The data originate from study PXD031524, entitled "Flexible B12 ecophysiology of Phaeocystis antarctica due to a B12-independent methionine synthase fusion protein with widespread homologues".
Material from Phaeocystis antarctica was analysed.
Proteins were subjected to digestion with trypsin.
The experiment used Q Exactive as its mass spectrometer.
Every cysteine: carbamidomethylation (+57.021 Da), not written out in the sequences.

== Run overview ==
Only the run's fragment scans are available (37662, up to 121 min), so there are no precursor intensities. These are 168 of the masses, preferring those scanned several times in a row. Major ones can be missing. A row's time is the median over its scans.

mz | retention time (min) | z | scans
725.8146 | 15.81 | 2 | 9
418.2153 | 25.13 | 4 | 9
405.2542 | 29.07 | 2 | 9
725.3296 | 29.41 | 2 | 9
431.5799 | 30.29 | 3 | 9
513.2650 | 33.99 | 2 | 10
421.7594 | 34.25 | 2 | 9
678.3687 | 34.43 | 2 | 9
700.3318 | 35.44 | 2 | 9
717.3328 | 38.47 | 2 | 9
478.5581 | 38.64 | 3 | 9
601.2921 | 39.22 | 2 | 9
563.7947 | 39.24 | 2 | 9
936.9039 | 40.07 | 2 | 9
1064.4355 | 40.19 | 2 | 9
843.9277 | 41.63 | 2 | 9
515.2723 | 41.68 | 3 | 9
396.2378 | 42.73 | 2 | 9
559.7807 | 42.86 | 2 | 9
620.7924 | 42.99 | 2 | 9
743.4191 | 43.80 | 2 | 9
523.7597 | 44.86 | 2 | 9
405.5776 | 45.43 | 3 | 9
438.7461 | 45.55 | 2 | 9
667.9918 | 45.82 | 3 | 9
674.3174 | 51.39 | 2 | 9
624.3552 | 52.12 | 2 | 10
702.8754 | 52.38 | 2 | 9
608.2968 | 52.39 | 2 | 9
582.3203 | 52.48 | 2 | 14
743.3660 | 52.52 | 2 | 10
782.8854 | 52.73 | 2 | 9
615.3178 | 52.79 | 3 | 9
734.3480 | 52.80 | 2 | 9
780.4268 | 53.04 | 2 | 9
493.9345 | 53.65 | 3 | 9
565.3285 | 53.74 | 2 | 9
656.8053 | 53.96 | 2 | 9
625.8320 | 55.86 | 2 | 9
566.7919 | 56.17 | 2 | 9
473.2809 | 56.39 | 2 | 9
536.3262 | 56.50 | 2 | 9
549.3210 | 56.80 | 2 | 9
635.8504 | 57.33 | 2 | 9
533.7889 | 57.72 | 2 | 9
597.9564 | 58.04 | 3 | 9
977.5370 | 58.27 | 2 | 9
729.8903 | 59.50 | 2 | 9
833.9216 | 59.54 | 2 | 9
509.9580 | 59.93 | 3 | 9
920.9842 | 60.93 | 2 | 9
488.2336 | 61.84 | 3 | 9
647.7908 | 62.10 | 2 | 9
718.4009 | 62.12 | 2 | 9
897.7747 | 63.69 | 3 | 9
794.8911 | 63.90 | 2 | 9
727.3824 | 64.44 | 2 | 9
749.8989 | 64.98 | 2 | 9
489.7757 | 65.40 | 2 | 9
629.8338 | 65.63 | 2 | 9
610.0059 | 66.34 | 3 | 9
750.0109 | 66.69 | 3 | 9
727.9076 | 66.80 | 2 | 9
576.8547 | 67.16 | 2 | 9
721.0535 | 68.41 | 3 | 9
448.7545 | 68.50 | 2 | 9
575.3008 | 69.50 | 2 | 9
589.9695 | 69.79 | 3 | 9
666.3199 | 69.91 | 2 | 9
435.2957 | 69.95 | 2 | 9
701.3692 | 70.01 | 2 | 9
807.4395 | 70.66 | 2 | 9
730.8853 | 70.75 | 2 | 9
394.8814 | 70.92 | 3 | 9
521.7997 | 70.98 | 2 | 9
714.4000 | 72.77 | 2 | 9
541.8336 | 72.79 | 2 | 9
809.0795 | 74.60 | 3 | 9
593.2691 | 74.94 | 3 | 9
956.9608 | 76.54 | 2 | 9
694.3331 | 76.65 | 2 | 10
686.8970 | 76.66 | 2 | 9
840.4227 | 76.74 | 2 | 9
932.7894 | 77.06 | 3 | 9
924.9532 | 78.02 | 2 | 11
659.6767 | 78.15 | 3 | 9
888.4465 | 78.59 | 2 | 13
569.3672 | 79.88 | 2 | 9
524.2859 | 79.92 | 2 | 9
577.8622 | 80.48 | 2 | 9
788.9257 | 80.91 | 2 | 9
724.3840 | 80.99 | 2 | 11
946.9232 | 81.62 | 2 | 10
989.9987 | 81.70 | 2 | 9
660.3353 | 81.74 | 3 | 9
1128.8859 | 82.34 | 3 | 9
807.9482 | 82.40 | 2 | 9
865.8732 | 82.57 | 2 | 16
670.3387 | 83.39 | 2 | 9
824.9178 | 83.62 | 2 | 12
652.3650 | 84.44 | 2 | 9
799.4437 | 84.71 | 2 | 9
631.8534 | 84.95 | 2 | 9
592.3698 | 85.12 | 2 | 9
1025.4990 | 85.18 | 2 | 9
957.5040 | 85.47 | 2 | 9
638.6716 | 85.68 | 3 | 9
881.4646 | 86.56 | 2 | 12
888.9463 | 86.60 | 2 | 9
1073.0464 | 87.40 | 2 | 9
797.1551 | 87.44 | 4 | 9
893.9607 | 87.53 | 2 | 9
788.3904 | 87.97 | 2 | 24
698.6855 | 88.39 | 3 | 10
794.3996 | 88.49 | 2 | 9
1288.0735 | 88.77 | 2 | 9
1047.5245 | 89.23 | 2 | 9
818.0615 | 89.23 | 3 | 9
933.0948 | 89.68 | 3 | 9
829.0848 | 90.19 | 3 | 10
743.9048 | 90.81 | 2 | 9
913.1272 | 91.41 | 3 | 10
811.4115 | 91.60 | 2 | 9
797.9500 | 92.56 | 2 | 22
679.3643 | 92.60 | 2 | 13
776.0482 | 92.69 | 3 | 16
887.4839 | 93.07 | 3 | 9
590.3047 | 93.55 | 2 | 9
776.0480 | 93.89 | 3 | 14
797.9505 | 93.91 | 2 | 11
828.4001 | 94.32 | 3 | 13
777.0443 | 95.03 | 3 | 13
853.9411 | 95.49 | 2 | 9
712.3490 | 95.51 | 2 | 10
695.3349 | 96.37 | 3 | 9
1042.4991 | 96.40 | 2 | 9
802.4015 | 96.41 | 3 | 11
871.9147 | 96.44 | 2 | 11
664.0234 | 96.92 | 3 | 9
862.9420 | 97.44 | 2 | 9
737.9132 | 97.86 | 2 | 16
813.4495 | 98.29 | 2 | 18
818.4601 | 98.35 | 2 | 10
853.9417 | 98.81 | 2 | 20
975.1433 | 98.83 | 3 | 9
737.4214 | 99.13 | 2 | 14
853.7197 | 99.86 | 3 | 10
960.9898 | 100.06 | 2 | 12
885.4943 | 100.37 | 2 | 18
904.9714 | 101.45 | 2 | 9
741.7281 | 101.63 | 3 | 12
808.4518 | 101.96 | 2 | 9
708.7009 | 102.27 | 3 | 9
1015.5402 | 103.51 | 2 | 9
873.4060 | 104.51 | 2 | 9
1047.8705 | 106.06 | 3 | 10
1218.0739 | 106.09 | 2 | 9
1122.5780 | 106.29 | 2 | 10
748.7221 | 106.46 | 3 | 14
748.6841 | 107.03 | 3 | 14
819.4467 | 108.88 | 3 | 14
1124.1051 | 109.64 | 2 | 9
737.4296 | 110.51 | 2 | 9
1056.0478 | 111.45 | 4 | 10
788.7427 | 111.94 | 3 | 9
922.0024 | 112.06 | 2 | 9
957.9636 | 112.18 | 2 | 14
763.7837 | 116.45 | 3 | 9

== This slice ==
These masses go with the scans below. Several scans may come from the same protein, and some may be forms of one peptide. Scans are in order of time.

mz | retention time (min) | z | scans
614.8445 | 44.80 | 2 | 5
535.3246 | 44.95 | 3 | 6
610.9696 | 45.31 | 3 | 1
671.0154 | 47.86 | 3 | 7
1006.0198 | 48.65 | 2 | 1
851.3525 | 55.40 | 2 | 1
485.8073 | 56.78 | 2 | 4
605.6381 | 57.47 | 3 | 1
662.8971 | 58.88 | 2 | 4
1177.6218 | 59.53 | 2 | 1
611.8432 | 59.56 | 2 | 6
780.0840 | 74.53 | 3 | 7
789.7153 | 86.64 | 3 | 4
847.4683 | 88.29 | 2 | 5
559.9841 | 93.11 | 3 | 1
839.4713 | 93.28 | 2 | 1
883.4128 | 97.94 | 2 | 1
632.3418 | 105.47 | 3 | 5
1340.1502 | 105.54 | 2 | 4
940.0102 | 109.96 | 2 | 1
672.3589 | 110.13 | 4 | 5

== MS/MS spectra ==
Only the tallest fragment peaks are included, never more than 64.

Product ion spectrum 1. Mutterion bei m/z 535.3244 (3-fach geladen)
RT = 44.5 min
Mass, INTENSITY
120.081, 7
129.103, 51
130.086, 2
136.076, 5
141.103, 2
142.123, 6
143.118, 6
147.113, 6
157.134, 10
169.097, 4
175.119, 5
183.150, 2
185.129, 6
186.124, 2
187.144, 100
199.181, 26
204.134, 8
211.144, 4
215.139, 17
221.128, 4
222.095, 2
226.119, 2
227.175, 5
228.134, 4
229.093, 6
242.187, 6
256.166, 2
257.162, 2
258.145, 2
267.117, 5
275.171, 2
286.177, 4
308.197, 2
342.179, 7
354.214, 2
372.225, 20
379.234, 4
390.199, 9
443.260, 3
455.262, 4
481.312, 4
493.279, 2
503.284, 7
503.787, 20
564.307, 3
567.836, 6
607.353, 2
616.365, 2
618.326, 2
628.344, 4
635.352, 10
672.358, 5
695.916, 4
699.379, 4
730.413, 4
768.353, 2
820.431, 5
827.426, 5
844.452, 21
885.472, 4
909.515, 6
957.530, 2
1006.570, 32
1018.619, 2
Proposed peptide: TIAAIKPPLANAAPAGK - confident
From: Pyruvate carboxylase (PANT1444_LOCUS3709, A0A7S0HFK9)
Peak assignments:
- y1-H2O, 129.103
- y1-NH3, 130.086
- int(AP-CO), 141.103
- y1, 147.113
- int(IA-CO), 157.134
- int(AP), 169.097
- int(PL-CO), 183.150
- int(IA), 185.129
- y2-H2O, 186.124
- a2, 187.144
- y2, 204.134
- int(PL), 211.144
- b2, 215.139
- int(PAG), 226.119
- int(IK), 242.187
- int(IAA), 256.166
- y3-H2O, 257.162
- y3-NH3, 258.145
- y3, 275.171
- b3, 286.177
- int(PPL), 308.197
- y4-H2O, 354.214
- y4, 372.225
- int(PPLA), 379.234
- y5, 443.260
- y10²⁺, 455.262
- int(PPLAN), 493.279
- y11²⁺, 503.787
- y12²⁺, 567.836
- y7, 628.344
- y8, 699.379
- y10, 909.515
- y11, 1006.570

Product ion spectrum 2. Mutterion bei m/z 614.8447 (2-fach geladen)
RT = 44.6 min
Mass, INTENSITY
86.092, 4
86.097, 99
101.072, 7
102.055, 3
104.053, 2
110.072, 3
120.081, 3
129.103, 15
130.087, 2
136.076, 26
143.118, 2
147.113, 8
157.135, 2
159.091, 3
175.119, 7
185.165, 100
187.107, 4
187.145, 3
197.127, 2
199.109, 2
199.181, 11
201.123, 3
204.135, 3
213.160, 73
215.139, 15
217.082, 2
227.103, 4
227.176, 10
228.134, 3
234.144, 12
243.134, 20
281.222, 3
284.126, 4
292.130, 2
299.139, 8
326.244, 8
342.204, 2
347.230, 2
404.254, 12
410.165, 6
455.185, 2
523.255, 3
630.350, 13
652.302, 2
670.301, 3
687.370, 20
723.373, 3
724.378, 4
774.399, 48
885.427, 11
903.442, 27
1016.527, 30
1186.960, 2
Proposed peptide: VLLESGPEGLSK - confident
From: Pyruvate carboxylase (PANT1444_LOCUS3709, A0A7S0HFK9)
Peak assignments:
- immonium L/I, 86.097
- immonium E, 102.055
- y1-H2O, 129.103
- y1-NH3, 130.087
- y1, 147.113
- a2, 185.165
- int(PE-CO), 199.109
- int(LL-CO), 199.181
- int(LS), 201.123
- b2, 213.160
- int(LE-CO), 215.139
- int(ES), 217.082
- int(PE), 227.103
- int(LL), 227.176
- y2, 234.144
- int(LE), 243.134
- int(GPE), 284.126
- b3, 326.244
- y3, 347.230
- y4, 404.254
- y6, 630.350
- y7, 687.370
- y8, 774.399
- y9-H2O, 885.427
- y9, 903.442
- y10, 1016.527

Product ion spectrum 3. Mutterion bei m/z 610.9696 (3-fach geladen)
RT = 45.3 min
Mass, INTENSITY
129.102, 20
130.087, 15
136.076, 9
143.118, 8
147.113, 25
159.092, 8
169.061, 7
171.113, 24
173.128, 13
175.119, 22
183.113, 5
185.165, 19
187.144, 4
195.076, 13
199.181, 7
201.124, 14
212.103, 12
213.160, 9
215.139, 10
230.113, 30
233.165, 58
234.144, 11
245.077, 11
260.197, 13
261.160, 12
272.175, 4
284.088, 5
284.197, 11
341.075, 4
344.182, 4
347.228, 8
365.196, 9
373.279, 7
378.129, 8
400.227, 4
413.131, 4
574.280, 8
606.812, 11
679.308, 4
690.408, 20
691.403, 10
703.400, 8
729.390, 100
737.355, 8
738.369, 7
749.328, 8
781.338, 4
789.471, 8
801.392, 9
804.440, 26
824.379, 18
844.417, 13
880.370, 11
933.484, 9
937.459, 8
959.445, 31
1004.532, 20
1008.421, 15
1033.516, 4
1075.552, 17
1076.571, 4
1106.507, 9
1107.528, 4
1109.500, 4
Proposed peptide: TQELM[+15.9949]HAAETTNDILK - confident
From: Pyruvate carboxylase (PANT1444_LOCUS3709, A0A7S0HFK9)
Peak assignments:
- y1-H2O, 129.102
- y1-NH3, 130.087
- y1, 147.113
- y3²⁺, 187.144
- b2-H2O, 212.103
- b2, 230.113
- y2, 260.197
- y3, 373.279
- y11²⁺, 606.812
- y6, 703.400
- y14²⁺, 801.392
- y7, 804.440
- y8, 933.484
- y9, 1004.532
- y10, 1075.552

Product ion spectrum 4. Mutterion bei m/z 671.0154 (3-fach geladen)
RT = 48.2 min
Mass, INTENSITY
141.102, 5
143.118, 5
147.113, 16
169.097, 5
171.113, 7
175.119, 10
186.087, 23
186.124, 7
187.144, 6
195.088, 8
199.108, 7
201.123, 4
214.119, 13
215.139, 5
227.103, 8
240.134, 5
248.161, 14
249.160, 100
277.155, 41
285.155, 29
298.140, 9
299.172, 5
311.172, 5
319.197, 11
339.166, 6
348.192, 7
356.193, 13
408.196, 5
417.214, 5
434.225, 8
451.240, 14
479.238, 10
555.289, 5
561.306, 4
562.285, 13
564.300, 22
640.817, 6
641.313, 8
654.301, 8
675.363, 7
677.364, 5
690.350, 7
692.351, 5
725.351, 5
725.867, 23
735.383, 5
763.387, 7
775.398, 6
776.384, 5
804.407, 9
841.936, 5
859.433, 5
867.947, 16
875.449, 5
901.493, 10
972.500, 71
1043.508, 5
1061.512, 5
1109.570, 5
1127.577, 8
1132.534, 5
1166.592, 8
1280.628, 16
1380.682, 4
Proposed peptide: YLANVAVNGHPAELGADATK - confident
From: Pyruvate carboxylase (PANT1444_LOCUS3709, A0A7S0HFK9)
Peak assignments:
- int(PA-CO), 141.102
- int(VA-CO), 143.118
- y1, 147.113
- int(PA), 169.097
- int(VA), 171.113
- int(AN), 186.087
- int(NV-CO), 186.124
- int(GH), 195.088
- int(NV), 214.119
- y2, 248.161
- a2, 249.160
- b2, 277.155
- int(ANV), 285.155
- int(PAE), 298.140
- int(LAN), 299.172
- y3, 319.197
- b3, 348.192
- int(ANVA), 356.193
- y4, 434.225
- y11²⁺, 555.289
- b5, 561.306
- y6, 562.285
- y13²⁺, 640.817
- y13²⁺ M+1, 641.313
- y7, 675.363
- y14²⁺, 690.350
- y15²⁺, 725.867
- y16²⁺, 775.398
- y8, 804.407
- y18-NH3²⁺, 859.433
- y18²⁺, 867.947
- y9, 875.449
- y10, 972.500
- y11, 1109.570
- y12, 1166.592
- y13, 1280.628

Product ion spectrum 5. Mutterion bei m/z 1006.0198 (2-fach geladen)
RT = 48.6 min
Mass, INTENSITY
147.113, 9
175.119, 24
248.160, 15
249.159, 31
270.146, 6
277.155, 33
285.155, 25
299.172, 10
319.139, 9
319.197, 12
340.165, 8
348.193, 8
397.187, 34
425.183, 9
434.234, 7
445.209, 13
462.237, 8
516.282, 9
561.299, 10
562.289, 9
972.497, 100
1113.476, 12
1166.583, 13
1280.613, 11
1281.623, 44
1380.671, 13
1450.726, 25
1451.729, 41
Same neutral mass as scan 4, in a different charge state and at about the same time. Shared peaks include scan 4's b5, y1, y2, y3, y6, y10, y12 and y13.
Proposed peptide: YLANVAVNGHPAELGADATK - confident
From: Pyruvate carboxylase (PANT1444_LOCUS3709, A0A7S0HFK9)
Peak assignments:
- y1, 147.113
- y2, 248.160
- a2, 249.159
- b2, 277.155
- int(ANV), 285.155
- int(LAN), 299.172
- y3, 319.197
- b3, 348.193
- b4-NH3, 445.209
- b4, 462.237
- b5, 561.299
- y6, 562.289
- y10, 972.497
- y12, 1166.583
- y13, 1280.613
- y15, 1450.726
- y15 M+1, 1451.729

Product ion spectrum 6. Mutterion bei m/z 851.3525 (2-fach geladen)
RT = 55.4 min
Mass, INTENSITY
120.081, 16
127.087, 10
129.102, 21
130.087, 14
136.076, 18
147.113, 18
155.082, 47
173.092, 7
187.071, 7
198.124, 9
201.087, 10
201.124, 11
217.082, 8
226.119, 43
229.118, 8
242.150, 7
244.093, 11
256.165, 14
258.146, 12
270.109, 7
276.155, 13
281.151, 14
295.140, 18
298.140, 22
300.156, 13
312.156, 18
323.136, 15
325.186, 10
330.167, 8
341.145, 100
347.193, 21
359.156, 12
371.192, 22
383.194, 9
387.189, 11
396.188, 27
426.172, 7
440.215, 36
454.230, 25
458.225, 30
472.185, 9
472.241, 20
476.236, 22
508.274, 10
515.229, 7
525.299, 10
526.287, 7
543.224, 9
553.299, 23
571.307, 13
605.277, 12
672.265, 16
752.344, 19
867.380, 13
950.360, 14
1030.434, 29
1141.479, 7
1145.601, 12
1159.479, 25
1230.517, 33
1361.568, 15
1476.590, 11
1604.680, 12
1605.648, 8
Proposed peptide: PGADMAEYDFEEAEK - confident
From: Pyruvate carboxylase (PANT1444_LOCUS3709, A0A7S0HFK9)
Peak assignments:
- immonium F, 120.081
- a2, 127.087
- y1-H2O, 129.102
- y1-NH3, 130.087
- immonium Y, 136.076
- y1, 147.113
- b2, 155.082
- int(AE-CO), 173.092
- int(AD), 187.071
- a3, 198.124
- int(AE), 201.087
- b3, 226.119
- int(GAD), 244.093
- y2-H2O, 258.146
- y2, 276.155
- b4-H2O, 323.136
- y3-NH3, 330.167
- b4, 341.145
- y3, 347.193
- y4-H2O, 458.225
- b5, 472.185
- y4, 476.236
- a6, 515.229
- b6, 543.224
- y5, 605.277
- b7, 672.265
- y6, 752.344
- y7, 867.380
- b9, 950.360
- y8, 1030.434
- y9-H2O, 1141.479
- y9, 1159.479
- y10, 1230.517
- y11, 1361.568
- y12, 1476.590

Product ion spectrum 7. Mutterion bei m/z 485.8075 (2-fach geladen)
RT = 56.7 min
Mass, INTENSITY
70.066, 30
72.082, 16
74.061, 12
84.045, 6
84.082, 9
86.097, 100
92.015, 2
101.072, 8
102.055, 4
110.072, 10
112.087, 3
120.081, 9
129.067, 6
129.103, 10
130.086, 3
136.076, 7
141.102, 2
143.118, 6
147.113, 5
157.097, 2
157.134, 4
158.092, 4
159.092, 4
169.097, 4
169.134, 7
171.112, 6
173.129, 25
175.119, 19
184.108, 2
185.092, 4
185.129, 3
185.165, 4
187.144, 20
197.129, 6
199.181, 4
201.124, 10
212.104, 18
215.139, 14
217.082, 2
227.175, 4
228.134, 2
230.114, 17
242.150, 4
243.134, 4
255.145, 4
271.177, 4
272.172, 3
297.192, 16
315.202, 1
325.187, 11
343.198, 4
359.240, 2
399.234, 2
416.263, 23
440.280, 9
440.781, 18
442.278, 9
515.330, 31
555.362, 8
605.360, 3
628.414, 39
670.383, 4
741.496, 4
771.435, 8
Proposed peptide: GATILVGALR - confident
From: Pyruvate carboxylase (PANT1444_LOCUS3709, A0A7S0HFK9)
Peak assignments:
- immonium V, 72.082
- immonium T, 74.061
- immonium L/I, 86.097
- a2, 101.072
- immonium R-NH3, 112.087
- b2, 129.067
- int(VG-CO), 129.103
- int(VG), 157.097
- int(AL-CO), 157.134
- y1-NH3, 158.092
- y1, 175.119
- int(AL), 185.129
- int(TI-CO), 187.144
- int(TI-H2O), 197.129
- int(IL-CO), 199.181
- b3-H2O, 212.104
- int(TI), 215.139
- int(IL), 227.175
- int(VGA), 228.134
- b3, 230.114
- int(GAL), 242.150
- y2-NH3, 271.177
- a4, 315.202
- b4-H2O, 325.187
- b4, 343.198
- y3, 359.240
- y4-NH3, 399.234
- y4, 416.263
- y5, 515.330
- y6, 628.414
- y7, 741.496

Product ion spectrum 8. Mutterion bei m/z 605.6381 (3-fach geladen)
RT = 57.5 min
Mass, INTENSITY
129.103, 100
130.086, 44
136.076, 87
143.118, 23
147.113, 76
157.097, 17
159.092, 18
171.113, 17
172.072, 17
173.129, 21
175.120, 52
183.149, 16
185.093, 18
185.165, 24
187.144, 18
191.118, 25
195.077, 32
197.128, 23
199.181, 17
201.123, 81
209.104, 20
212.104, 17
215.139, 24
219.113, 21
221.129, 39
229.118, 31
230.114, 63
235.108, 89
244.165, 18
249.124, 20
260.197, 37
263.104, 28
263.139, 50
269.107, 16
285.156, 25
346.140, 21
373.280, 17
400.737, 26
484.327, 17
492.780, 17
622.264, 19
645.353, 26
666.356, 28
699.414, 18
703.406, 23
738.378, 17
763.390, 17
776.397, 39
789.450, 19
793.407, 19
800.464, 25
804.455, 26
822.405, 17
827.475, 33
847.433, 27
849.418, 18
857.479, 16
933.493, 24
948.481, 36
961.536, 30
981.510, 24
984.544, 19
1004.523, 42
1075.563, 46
Against scan 3, the neutral mass is about 15.99 Da lighter. Shared peaks include scan 3's y2, y3, y3²⁺, y6, y7, y8, y9 and y10. Moved by the same mass, divided by the ion's charge: that scan's y14²⁺ to 793.407.
Proposed peptide: TQELMHAAETTNDILK - confident
From: Pyruvate carboxylase (PANT1444_LOCUS3709, A0A7S0HFK9)
Peak assignments:
- y1-H2O, 129.103
- y1-NH3, 130.086
- y1, 147.113
- y3²⁺, 187.144
- b2-H2O, 212.104
- b2, 230.114
- y2, 260.197
- y3, 373.280
- y6, 703.406
- y14²⁺, 793.407
- y7, 804.455
- y8, 933.493
- y9, 1004.523
- y10, 1075.563

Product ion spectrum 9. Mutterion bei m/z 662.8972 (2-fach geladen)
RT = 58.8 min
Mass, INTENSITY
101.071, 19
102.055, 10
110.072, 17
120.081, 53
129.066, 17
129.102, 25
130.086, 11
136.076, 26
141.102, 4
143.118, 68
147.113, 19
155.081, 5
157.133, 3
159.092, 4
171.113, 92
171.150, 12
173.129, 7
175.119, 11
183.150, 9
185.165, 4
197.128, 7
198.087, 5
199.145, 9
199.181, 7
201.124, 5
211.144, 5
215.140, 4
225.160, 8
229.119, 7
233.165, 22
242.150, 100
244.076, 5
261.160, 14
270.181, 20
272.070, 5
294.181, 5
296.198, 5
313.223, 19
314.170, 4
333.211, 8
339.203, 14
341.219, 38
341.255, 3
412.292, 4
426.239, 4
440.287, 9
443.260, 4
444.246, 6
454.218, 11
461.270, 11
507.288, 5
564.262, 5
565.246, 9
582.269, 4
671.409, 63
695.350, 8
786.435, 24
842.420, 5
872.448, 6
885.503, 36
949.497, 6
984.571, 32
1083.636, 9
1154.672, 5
Proposed peptide: unidentified

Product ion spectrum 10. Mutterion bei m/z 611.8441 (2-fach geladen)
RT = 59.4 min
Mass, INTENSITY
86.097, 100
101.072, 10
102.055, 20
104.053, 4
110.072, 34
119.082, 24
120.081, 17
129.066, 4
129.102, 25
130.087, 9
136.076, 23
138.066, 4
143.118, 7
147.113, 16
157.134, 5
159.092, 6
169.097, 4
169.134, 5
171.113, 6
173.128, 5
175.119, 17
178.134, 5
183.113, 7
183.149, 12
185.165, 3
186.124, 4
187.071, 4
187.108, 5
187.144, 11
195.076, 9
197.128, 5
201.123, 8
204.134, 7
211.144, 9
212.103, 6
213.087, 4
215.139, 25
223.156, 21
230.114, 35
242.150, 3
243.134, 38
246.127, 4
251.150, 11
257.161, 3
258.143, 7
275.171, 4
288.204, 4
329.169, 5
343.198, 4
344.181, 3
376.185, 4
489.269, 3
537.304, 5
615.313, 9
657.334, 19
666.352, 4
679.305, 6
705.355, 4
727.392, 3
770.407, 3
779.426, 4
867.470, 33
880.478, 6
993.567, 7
Proposed peptide: HIEIQILGDGK - confident
From: Pyruvate carboxylase (PANT1444_LOCUS3709, A0A7S0HFK9)
Peak assignments:
- immonium L/I, 86.097
- immonium Q, 101.072
- immonium E, 102.055
- immonium H, 110.072
- y1-H2O, 129.102
- y1-NH3, 130.087
- y1, 147.113
- y2-H2O, 186.124
- y2-NH3, 187.108
- y2, 204.134
- a2, 223.156
- b2, 251.150
- y4, 376.185
- y5, 489.269

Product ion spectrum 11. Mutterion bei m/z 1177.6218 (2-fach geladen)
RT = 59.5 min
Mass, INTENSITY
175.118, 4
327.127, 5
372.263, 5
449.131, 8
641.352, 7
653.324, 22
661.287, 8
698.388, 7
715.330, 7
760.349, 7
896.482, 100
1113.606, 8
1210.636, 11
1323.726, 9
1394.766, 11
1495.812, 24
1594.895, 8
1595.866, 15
Proposed peptide: VIEGM[+15.9949]DVVTAINTVPTGPGDKPK - fairly confident
From: Peptidyl-prolyl cis-trans isomerase (PANT1444_LOCUS16962, A0A6T7TC19)
Peak assignments:
- int(GPGD), 327.127
- y3, 372.263
- int(EGM[+15.9949]D), 449.131
- y6, 641.352
- b6, 661.287
- y7, 698.388
- b7, 760.349
- y9, 896.482
- y12, 1210.636
- y13, 1323.726
- y14, 1394.766
- y15, 1495.812
- y16, 1594.895

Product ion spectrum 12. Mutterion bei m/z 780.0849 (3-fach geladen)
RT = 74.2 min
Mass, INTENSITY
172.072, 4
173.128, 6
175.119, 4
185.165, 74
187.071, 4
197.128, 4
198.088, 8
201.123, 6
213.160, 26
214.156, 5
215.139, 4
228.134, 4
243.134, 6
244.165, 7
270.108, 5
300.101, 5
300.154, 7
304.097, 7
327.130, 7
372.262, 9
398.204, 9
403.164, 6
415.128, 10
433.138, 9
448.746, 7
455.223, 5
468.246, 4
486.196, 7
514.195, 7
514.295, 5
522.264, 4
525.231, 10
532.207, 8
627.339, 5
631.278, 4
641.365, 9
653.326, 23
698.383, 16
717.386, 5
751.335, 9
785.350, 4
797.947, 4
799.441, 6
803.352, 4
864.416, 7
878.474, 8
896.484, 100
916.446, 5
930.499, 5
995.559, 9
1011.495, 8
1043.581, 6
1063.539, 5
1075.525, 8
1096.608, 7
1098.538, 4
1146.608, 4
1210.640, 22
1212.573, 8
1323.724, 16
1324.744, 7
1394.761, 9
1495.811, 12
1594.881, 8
Relative to scan 11, the neutral mass is about 16.00 Da lighter. The peaks in common include that scan's y6, y7, y9, y12, y13, y14, y15 and y16.
Proposed peptide: VIEGMDVVTAINTVPTGPGDKPK - confident
From: Peptidyl-prolyl cis-trans isomerase (PANT1444_LOCUS16962, A0A6T7TC19)
Peak assignments:
- int(VT-CO), 173.128
- a2, 185.165
- int(EG), 187.071
- int(VP), 197.128
- int(VT), 201.123
- b2, 213.160
- int(IE-CO), 215.139
- int(IN), 228.134
- int(IE), 243.134
- y2, 244.165
- int(PGD), 270.108
- int(IEG), 300.154
- int(GMD), 304.097
- int(GPGD), 327.130
- y3, 372.262
- int(PGDK), 398.204
- int(GMDV), 403.164
- int(EGMD), 433.138
- y9²⁺, 448.746
- int(PTGPGD), 525.231
- y6, 641.365
- y7, 698.383
- y16²⁺, 797.947
- y8, 799.441
- y9-H2O, 878.474
- y9, 896.484
- y10, 995.559
- y21²⁺, 1063.539
- y11, 1096.608
- y12, 1210.640
- y13, 1323.724
- y14, 1394.761
- y15, 1495.811
- y16, 1594.881

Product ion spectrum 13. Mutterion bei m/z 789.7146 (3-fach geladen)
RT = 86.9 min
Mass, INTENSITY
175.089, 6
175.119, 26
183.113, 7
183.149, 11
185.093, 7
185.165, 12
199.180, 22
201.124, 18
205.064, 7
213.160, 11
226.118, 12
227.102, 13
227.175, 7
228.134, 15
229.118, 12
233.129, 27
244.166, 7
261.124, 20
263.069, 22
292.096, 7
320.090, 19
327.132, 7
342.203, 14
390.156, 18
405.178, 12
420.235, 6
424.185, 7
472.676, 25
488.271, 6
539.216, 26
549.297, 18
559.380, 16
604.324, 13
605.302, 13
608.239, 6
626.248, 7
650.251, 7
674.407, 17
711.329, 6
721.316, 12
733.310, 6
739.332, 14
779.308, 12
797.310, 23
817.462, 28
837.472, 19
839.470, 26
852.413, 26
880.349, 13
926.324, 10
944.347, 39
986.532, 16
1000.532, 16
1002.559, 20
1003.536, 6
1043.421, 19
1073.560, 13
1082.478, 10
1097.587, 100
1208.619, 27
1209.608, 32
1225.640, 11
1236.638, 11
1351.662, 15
Proposed peptide: M[+15.9949]DGIGYSGM[+15.9949]VVQPYYDSLLVK - confident
From: Pyruvate carboxylase (PANT1444_LOCUS3709, A0A7S0HFK9)
Peak assignments:
- int(GIG), 228.134
- b2, 263.069
- a3, 292.096
- b3, 320.090
- int(PYY), 424.185
- int(PYYD), 539.216
- y9²⁺, 549.297
- y5, 559.380
- y10-H2O²⁺, 604.324
- int(PYYDS), 626.248
- y6, 674.407
- b8-CH4SO, 733.310
- int(PYYDSL), 739.332
- b8-H2O, 779.308
- b8, 797.310
- y7, 837.472
- b9-CH4SO, 880.349
- b9, 944.347
- y8, 1000.532
- b10, 1043.421
- y9, 1097.587
- y10-NH3, 1208.619
- y10, 1225.640

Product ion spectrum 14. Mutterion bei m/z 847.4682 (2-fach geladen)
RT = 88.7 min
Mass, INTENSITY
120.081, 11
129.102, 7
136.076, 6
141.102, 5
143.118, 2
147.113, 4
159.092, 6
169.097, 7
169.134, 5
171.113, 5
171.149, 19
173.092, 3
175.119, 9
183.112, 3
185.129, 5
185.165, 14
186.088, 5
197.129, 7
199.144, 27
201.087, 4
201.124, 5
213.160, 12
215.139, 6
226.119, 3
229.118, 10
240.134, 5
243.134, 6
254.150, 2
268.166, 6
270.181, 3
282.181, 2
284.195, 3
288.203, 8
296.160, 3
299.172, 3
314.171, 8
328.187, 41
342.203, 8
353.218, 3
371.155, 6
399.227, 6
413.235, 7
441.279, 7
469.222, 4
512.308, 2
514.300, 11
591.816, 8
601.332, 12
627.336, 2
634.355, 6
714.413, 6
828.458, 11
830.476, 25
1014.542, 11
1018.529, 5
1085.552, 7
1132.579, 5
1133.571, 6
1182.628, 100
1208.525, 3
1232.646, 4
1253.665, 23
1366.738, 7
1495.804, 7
Proposed peptide: VVEIAPAWNLAP[+15.9949]ELR - doubtful
From: Pyruvate carboxylase (PANT1444_LOCUS3709, A0A7S0HFK9), if the peptide is right
Peak assignments:
- int(AP-CO), 141.102
- immonium W, 159.092
- int(AP), 169.097
- a2, 171.149
- y1, 175.119
- int(IA), 185.129
- b2, 199.144
- int(VE-CO), 201.124
- int(EI-CO), 215.139
- int(VE), 229.118
- int(APA), 240.134
- int(EI), 243.134
- int(IAP), 282.181
- y2, 288.203
- int(EIA-H2O), 296.160
- int(NLA), 299.172
- int(EIA), 314.171
- b3, 328.187
- int(VEI), 342.203
- int(IAPA), 353.218
- int(PAWN), 469.222
- b5, 512.308
- y10²⁺, 591.816
- y5, 601.332
- y11²⁺, 627.336
- y6, 714.413
- y7, 828.458
- y8, 1014.542
- y10, 1182.628
- y11, 1253.665
- y12, 1366.738
- y13, 1495.804

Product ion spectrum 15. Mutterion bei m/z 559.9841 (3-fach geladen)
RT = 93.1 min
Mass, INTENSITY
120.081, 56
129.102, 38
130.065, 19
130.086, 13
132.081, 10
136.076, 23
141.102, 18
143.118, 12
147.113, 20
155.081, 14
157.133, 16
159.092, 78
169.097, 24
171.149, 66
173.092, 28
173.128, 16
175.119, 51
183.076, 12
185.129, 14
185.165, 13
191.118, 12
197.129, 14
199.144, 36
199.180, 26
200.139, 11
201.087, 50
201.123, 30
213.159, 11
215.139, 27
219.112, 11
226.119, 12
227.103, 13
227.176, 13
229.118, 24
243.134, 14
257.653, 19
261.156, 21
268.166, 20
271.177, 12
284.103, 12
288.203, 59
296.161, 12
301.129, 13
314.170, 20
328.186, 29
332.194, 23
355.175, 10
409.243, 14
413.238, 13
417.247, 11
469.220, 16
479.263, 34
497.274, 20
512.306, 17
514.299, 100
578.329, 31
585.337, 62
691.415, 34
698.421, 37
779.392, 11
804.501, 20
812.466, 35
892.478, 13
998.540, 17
Proposed peptide: VVEIAPAWNLAPELR - confident
From: Pyruvate carboxylase (PANT1444_LOCUS3709, A0A7S0HFK9)
Peak assignments:
- int(AP-CO), 141.102
- int(IA-CO), 157.133
- immonium W, 159.092
- int(AP), 169.097
- a2, 171.149
- y1, 175.119
- int(IA), 185.129
- b2, 199.144
- int(VE-CO), 201.123
- int(EI-CO), 215.139
- int(PE), 227.103
- int(VE), 229.118
- int(EI), 243.134
- y4²⁺, 257.653
- y2-NH3, 271.177
- y2, 288.203
- int(EIA-H2O), 296.161
- int(WN), 301.129
- int(EIA), 314.170
- b3, 328.186
- int(PAW), 355.175
- int(VEIA), 413.238
- y3, 417.247
- int(PAWN), 469.220
- y4-NH3, 497.274
- b5, 512.306
- y4, 514.299
- y5, 585.337
- y6, 698.421
- y7, 812.466
- y8, 998.540

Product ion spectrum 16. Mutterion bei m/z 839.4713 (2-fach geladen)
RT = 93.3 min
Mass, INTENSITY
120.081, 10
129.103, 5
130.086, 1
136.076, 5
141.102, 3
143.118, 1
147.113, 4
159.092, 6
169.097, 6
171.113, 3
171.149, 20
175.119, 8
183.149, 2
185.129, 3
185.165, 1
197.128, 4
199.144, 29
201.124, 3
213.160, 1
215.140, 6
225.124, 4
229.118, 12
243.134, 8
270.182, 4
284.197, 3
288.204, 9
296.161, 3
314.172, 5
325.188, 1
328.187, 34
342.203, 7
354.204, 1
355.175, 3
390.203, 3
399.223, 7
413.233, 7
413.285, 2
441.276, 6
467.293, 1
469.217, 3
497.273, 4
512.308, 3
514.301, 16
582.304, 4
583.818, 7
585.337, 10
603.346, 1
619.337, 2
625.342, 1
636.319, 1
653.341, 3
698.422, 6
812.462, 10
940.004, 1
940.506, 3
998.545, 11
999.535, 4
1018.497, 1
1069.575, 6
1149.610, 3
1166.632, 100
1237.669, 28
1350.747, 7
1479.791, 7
The same neutral mass as scan 15, at another charge and at about the same time. Shared peaks include scan 15's b5, y1, y2, y4, y5, y6, y7 and y8.
Proposed peptide: VVEIAPAWNLAPELR - confident
From: Pyruvate carboxylase (PANT1444_LOCUS3709, A0A7S0HFK9)
Peak assignments:
- int(AP-CO), 141.102
- immonium W, 159.092
- int(AP), 169.097
- a2, 171.149
- y1, 175.119
- int(IA), 185.129
- b2, 199.144
- int(VE-CO), 201.124
- int(EI-CO), 215.140
- int(EI-H2O), 225.124
- int(VE), 229.118
- int(EI), 243.134
- y2, 288.204
- int(EIA-H2O), 296.161
- int(EIA), 314.172
- b3, 328.187
- int(VEI), 342.203
- int(PAW), 355.175
- b4, 441.276
- int(PAWN), 469.217
- y4-NH3, 497.273
- b5, 512.308
- y4, 514.301
- int(PAWNL), 582.304
- y10²⁺, 583.818
- y5, 585.337
- y11²⁺, 619.337
- int(PAWNLA), 653.341
- y6, 698.422
- y7, 812.462
- y8, 998.545
- y9, 1069.575
- y10-NH3, 1149.610
- y10, 1166.632
- y11, 1237.669
- y12, 1350.747
- y13, 1479.791

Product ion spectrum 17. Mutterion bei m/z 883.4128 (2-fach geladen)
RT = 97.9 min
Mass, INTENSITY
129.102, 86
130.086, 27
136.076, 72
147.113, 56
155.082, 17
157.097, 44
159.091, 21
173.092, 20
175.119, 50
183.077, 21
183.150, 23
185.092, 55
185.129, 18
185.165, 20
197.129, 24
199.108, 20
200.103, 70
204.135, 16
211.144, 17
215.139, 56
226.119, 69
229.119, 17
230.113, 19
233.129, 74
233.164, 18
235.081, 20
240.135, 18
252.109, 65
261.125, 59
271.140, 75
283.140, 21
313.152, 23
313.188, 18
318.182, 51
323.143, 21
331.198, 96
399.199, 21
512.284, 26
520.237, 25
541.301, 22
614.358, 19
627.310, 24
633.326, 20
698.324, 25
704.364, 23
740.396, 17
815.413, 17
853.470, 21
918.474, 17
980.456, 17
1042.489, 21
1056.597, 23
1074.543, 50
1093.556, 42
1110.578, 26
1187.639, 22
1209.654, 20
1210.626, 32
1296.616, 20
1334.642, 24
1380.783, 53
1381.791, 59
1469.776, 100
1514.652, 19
Proposed peptide: HNAFLDWFDTSTPSK - fairly confident
From: Peptidyl-prolyl cis-trans isomerase (PANT1444_LOCUS16962, A0A6T7TC19)
Peak assignments:
- y1-H2O, 129.102
- y1-NH3, 130.086
- y1, 147.113
- immonium W, 159.091
- b2-NH3, 235.081
- b2, 252.109
- y3-H2O, 313.188
- b3, 323.143
- y3, 331.198
- b6, 698.324
- y11, 1296.616

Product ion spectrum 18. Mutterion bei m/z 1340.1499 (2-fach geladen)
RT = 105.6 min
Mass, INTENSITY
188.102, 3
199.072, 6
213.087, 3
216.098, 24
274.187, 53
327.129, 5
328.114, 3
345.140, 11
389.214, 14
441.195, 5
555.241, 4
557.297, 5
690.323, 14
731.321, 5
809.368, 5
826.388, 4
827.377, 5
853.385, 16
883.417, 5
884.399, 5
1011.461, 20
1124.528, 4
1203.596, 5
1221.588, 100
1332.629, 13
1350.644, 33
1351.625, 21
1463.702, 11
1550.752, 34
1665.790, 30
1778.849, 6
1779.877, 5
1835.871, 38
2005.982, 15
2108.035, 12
Proposed peptide: NTELDTGLGLDSIEPLGTYWDDVR - confident
From: Pyruvate carboxylase (PANT1444_LOCUS3709, A0A7S0HFK9)
Peak assignments:
- a2, 188.102
- b2-NH3, 199.072
- b2, 216.098
- y2, 274.187
- b3-H2O, 327.129
- b3-NH3, 328.114
- b3, 345.140
- y3, 389.214
- b4-NH3, 441.195
- b5-H2O, 555.241
- y5, 690.323
- b7, 731.321
- b8-H2O, 826.388
- b8-NH3, 827.377
- y6, 853.385
- b9-H2O, 883.417
- b9-NH3, 884.399
- y8, 1011.461
- y9, 1124.528
- y10-H2O, 1203.596
- y10, 1221.588
- y11-H2O, 1332.629
- y11, 1350.644
- y12, 1463.702
- y13, 1550.752
- y14, 1665.790
- y15, 1778.849
- y16, 1835.871
- y18, 2005.982

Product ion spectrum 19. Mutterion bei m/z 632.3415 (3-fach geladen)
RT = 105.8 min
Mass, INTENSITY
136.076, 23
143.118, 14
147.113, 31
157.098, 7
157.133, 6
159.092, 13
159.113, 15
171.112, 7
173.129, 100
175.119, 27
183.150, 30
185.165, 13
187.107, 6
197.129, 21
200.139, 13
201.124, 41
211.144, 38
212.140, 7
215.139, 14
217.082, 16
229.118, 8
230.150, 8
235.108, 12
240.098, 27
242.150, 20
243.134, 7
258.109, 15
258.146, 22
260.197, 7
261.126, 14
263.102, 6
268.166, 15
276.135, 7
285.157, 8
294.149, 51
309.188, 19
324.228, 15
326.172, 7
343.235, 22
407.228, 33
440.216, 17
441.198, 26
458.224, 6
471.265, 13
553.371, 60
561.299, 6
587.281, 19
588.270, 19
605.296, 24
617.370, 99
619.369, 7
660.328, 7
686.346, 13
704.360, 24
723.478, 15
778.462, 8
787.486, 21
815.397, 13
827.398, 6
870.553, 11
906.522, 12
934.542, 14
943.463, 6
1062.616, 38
Proposed peptide: QLTDFVEQFGLPIIM[+15.9949]K - confident
From: Pyruvate carboxylase (PANT1444_LOCUS3709, A0A7S0HFK9)
Peak assignments:
- y1, 147.113
- y2-CH4SO, 230.150
- b2, 242.150
- int(GLP), 268.166
- y2, 294.149
- y5²⁺, 309.188
- int(LPI), 324.228
- b3-NH3, 326.172
- y3-CH4SO, 343.235
- y3, 407.228
- b4-H2O, 440.216
- b4-NH3, 441.198
- b4, 458.224
- int(PIIM[+15.9949]), 471.265
- y5-CH4SO, 553.371
- b5-H2O, 587.281
- b5-NH3, 588.270
- b5, 605.296
- y5, 617.370
- b6-H2O, 686.346
- b6, 704.360
- y7-CH4SO, 723.478
- b7-H2O, 815.397
- y8, 934.542
- b8-H2O, 943.463

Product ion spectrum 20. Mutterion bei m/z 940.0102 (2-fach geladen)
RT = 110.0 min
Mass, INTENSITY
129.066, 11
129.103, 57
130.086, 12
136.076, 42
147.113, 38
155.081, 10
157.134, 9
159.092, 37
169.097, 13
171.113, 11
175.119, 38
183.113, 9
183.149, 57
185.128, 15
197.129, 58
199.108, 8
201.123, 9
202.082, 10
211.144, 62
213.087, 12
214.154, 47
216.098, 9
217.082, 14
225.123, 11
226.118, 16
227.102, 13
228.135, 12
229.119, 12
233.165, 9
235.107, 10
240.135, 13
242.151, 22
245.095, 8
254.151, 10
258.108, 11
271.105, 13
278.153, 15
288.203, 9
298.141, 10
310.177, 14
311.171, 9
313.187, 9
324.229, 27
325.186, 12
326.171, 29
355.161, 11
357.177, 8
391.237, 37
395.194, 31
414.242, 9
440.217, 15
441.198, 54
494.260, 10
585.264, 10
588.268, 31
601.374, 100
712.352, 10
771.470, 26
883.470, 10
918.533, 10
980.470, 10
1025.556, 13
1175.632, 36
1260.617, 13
Against scan 19, the neutral mass is about 16.00 Da lighter. The peaks in common include that scan's b2 and y1. Moved by the same mass: scan 19's y2 to 278.153, y3 to 391.237, y5 to 601.374, y8 to 918.533.
Proposed peptide: QLTDFVEQFGLPIIMK - confident
From: Pyruvate carboxylase (PANT1444_LOCUS3709, A0A7S0HFK9)
Peak assignments:
- y1-H2O, 129.103
- y1-NH3, 130.086
- y1, 147.113
- a2, 214.154
- b2-NH3, 225.123
- b2, 242.151
- y2, 278.153
- int(LPI), 324.229
- b3-H2O, 325.186
- b3-NH3, 326.171
- int(VEQ), 357.177
- y3, 391.237
- b4-H2O, 440.217
- b4-NH3, 441.198
- b5-NH3, 588.268
- y5, 601.374
- y7, 771.470
- y8, 918.533
- y10, 1175.632
- b11-H2O, 1260.617

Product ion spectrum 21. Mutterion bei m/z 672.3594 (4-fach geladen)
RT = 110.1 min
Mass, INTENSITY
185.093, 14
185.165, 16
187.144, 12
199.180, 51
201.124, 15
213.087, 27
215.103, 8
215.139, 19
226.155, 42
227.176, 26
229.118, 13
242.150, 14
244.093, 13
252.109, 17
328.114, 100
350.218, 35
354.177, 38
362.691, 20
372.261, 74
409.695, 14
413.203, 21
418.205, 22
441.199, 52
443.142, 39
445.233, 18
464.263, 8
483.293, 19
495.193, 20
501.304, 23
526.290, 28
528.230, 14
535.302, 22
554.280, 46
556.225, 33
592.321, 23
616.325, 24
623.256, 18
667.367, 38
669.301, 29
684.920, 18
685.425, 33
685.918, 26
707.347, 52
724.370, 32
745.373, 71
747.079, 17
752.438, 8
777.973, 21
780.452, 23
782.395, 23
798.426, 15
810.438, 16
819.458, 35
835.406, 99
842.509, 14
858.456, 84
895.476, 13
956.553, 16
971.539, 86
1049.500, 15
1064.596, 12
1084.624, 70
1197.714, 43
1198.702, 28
Proposed peptide: VLHNAGDQVDPDDLLLLIEDEPKK - fairly confident
From: Pyruvate carboxylase (PANT1444_LOCUS3709, A0A7S0HFK9)
Peak assignments:
- int(DP-CO), 185.093
- a2, 185.165
- int(LL-CO), 199.180
- int(DL-CO), 201.124
- int(DP), 213.087
- int(VD), 215.103
- int(PK), 226.155
- int(LL), 227.176
- int(DL), 229.118
- y4-H2O²⁺, 242.150
- int(DQ), 244.093
- int(HN), 252.109
- int(DPD), 328.114
- b3, 350.218
- b7²⁺, 354.177
- y3, 372.261
- b8-NH3²⁺, 409.695
- b8²⁺, 418.205
- int(PDDL), 441.199
- int(DPDD), 443.142
- b4, 464.263
- y4-H2O, 483.293
- y4, 501.304
- b5, 535.302
- int(PDDLL), 554.280
- b6, 592.321
- y5, 616.325
- int(PDDLLL), 667.367
- b7, 707.347
- y6, 745.373
- y14²⁺, 819.458
- b8, 835.406
- y7, 858.456
- y8, 971.539
- b10, 1049.500
- y9, 1084.624
- y10, 1197.714

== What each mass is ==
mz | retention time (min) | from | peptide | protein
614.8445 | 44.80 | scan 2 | VLLESGPEGLSK | Pyruvate carboxylase (A0A7S0HFK9)
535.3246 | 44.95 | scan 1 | TIAAIKPPLANAAPAGK | Pyruvate carboxylase (A0A7S0HFK9)
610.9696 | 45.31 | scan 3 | TQELM[+15.9949]HAAETTNDILK | Pyruvate carboxylase (A0A7S0HFK9)
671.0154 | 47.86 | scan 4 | YLANVAVNGHPAELGADATK | Pyruvate carboxylase (A0A7S0HFK9)
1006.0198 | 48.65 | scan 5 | YLANVAVNGHPAELGADATK | Pyruvate carboxylase (A0A7S0HFK9)
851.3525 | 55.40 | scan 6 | PGADMAEYDFEEAEK | Pyruvate carboxylase (A0A7S0HFK9)
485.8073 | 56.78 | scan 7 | GATILVGALR | Pyruvate carboxylase (A0A7S0HFK9)
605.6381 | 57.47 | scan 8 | TQELMHAAETTNDILK | Pyruvate carboxylase (A0A7S0HFK9)
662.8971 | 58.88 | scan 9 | no label | -
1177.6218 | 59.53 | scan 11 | VIEGM[+15.9949]DVVTAINTVPTGPGDKPK | Peptidyl-prolyl cis-trans isomerase (A0A6T7TC19)
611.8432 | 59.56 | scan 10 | HIEIQILGDGK | Pyruvate carboxylase (A0A7S0HFK9)
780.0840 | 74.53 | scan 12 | VIEGMDVVTAINTVPTGPGDKPK | Peptidyl-prolyl cis-trans isomerase (A0A6T7TC19)
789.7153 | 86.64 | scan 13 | M[+15.9949]DGIGYSGM[+15.9949]VVQPYYDSLLVK | Pyruvate carboxylase (A0A7S0HFK9)
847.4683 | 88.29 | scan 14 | VVEIAPAWNLAP[+15.9949]ELR (only a guess) | Pyruvate carboxylase (A0A7S0HFK9), if the peptide is right
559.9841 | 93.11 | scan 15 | VVEIAPAWNLAPELR | Pyruvate carboxylase (A0A7S0HFK9)
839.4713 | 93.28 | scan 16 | VVEIAPAWNLAPELR | Pyruvate carboxylase (A0A7S0HFK9)
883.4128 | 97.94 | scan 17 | HNAFLDWFDTSTPSK | Peptidyl-prolyl cis-trans isomerase (A0A6T7TC19)
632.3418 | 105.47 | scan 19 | QLTDFVEQFGLPIIM[+15.9949]K | Pyruvate carboxylase (A0A7S0HFK9)
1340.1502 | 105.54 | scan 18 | NTELDTGLGLDSIEPLGTYWDDVR | Pyruvate carboxylase (A0A7S0HFK9)
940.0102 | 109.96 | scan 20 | QLTDFVEQFGLPIIMK | Pyruvate carboxylase (A0A7S0HFK9)
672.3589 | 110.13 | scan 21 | VLHNAGDQVDPDDLLLLIEDEPKK | Pyruvate carboxylase (A0A7S0HFK9)

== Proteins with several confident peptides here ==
- Scans 1, 2, 3, 4, 5, 6, 7, 8, 10, 13, 15, 16, 18, 19, 20 and 21: 12 peptides of Pyruvate carboxylase (PANT1444_LOCUS3709, A0A7S0HFK9). These scans cover residues 178-193, 243-253, 273-287, 406-426, 515-534, 540-556, 566-577, 606-621, 773-782, 841-864, 1004-1018 and 1186-1209 of its 1209 residues. Scan 14 may belong here too.
- Scans 11, 12 and 17: 2 peptides of Peptidyl-prolyl cis-trans isomerase (PANT1444_LOCUS16962, A0A6T7TC19). These scans cover residues 164-178 and 185-207 of its 218 residues.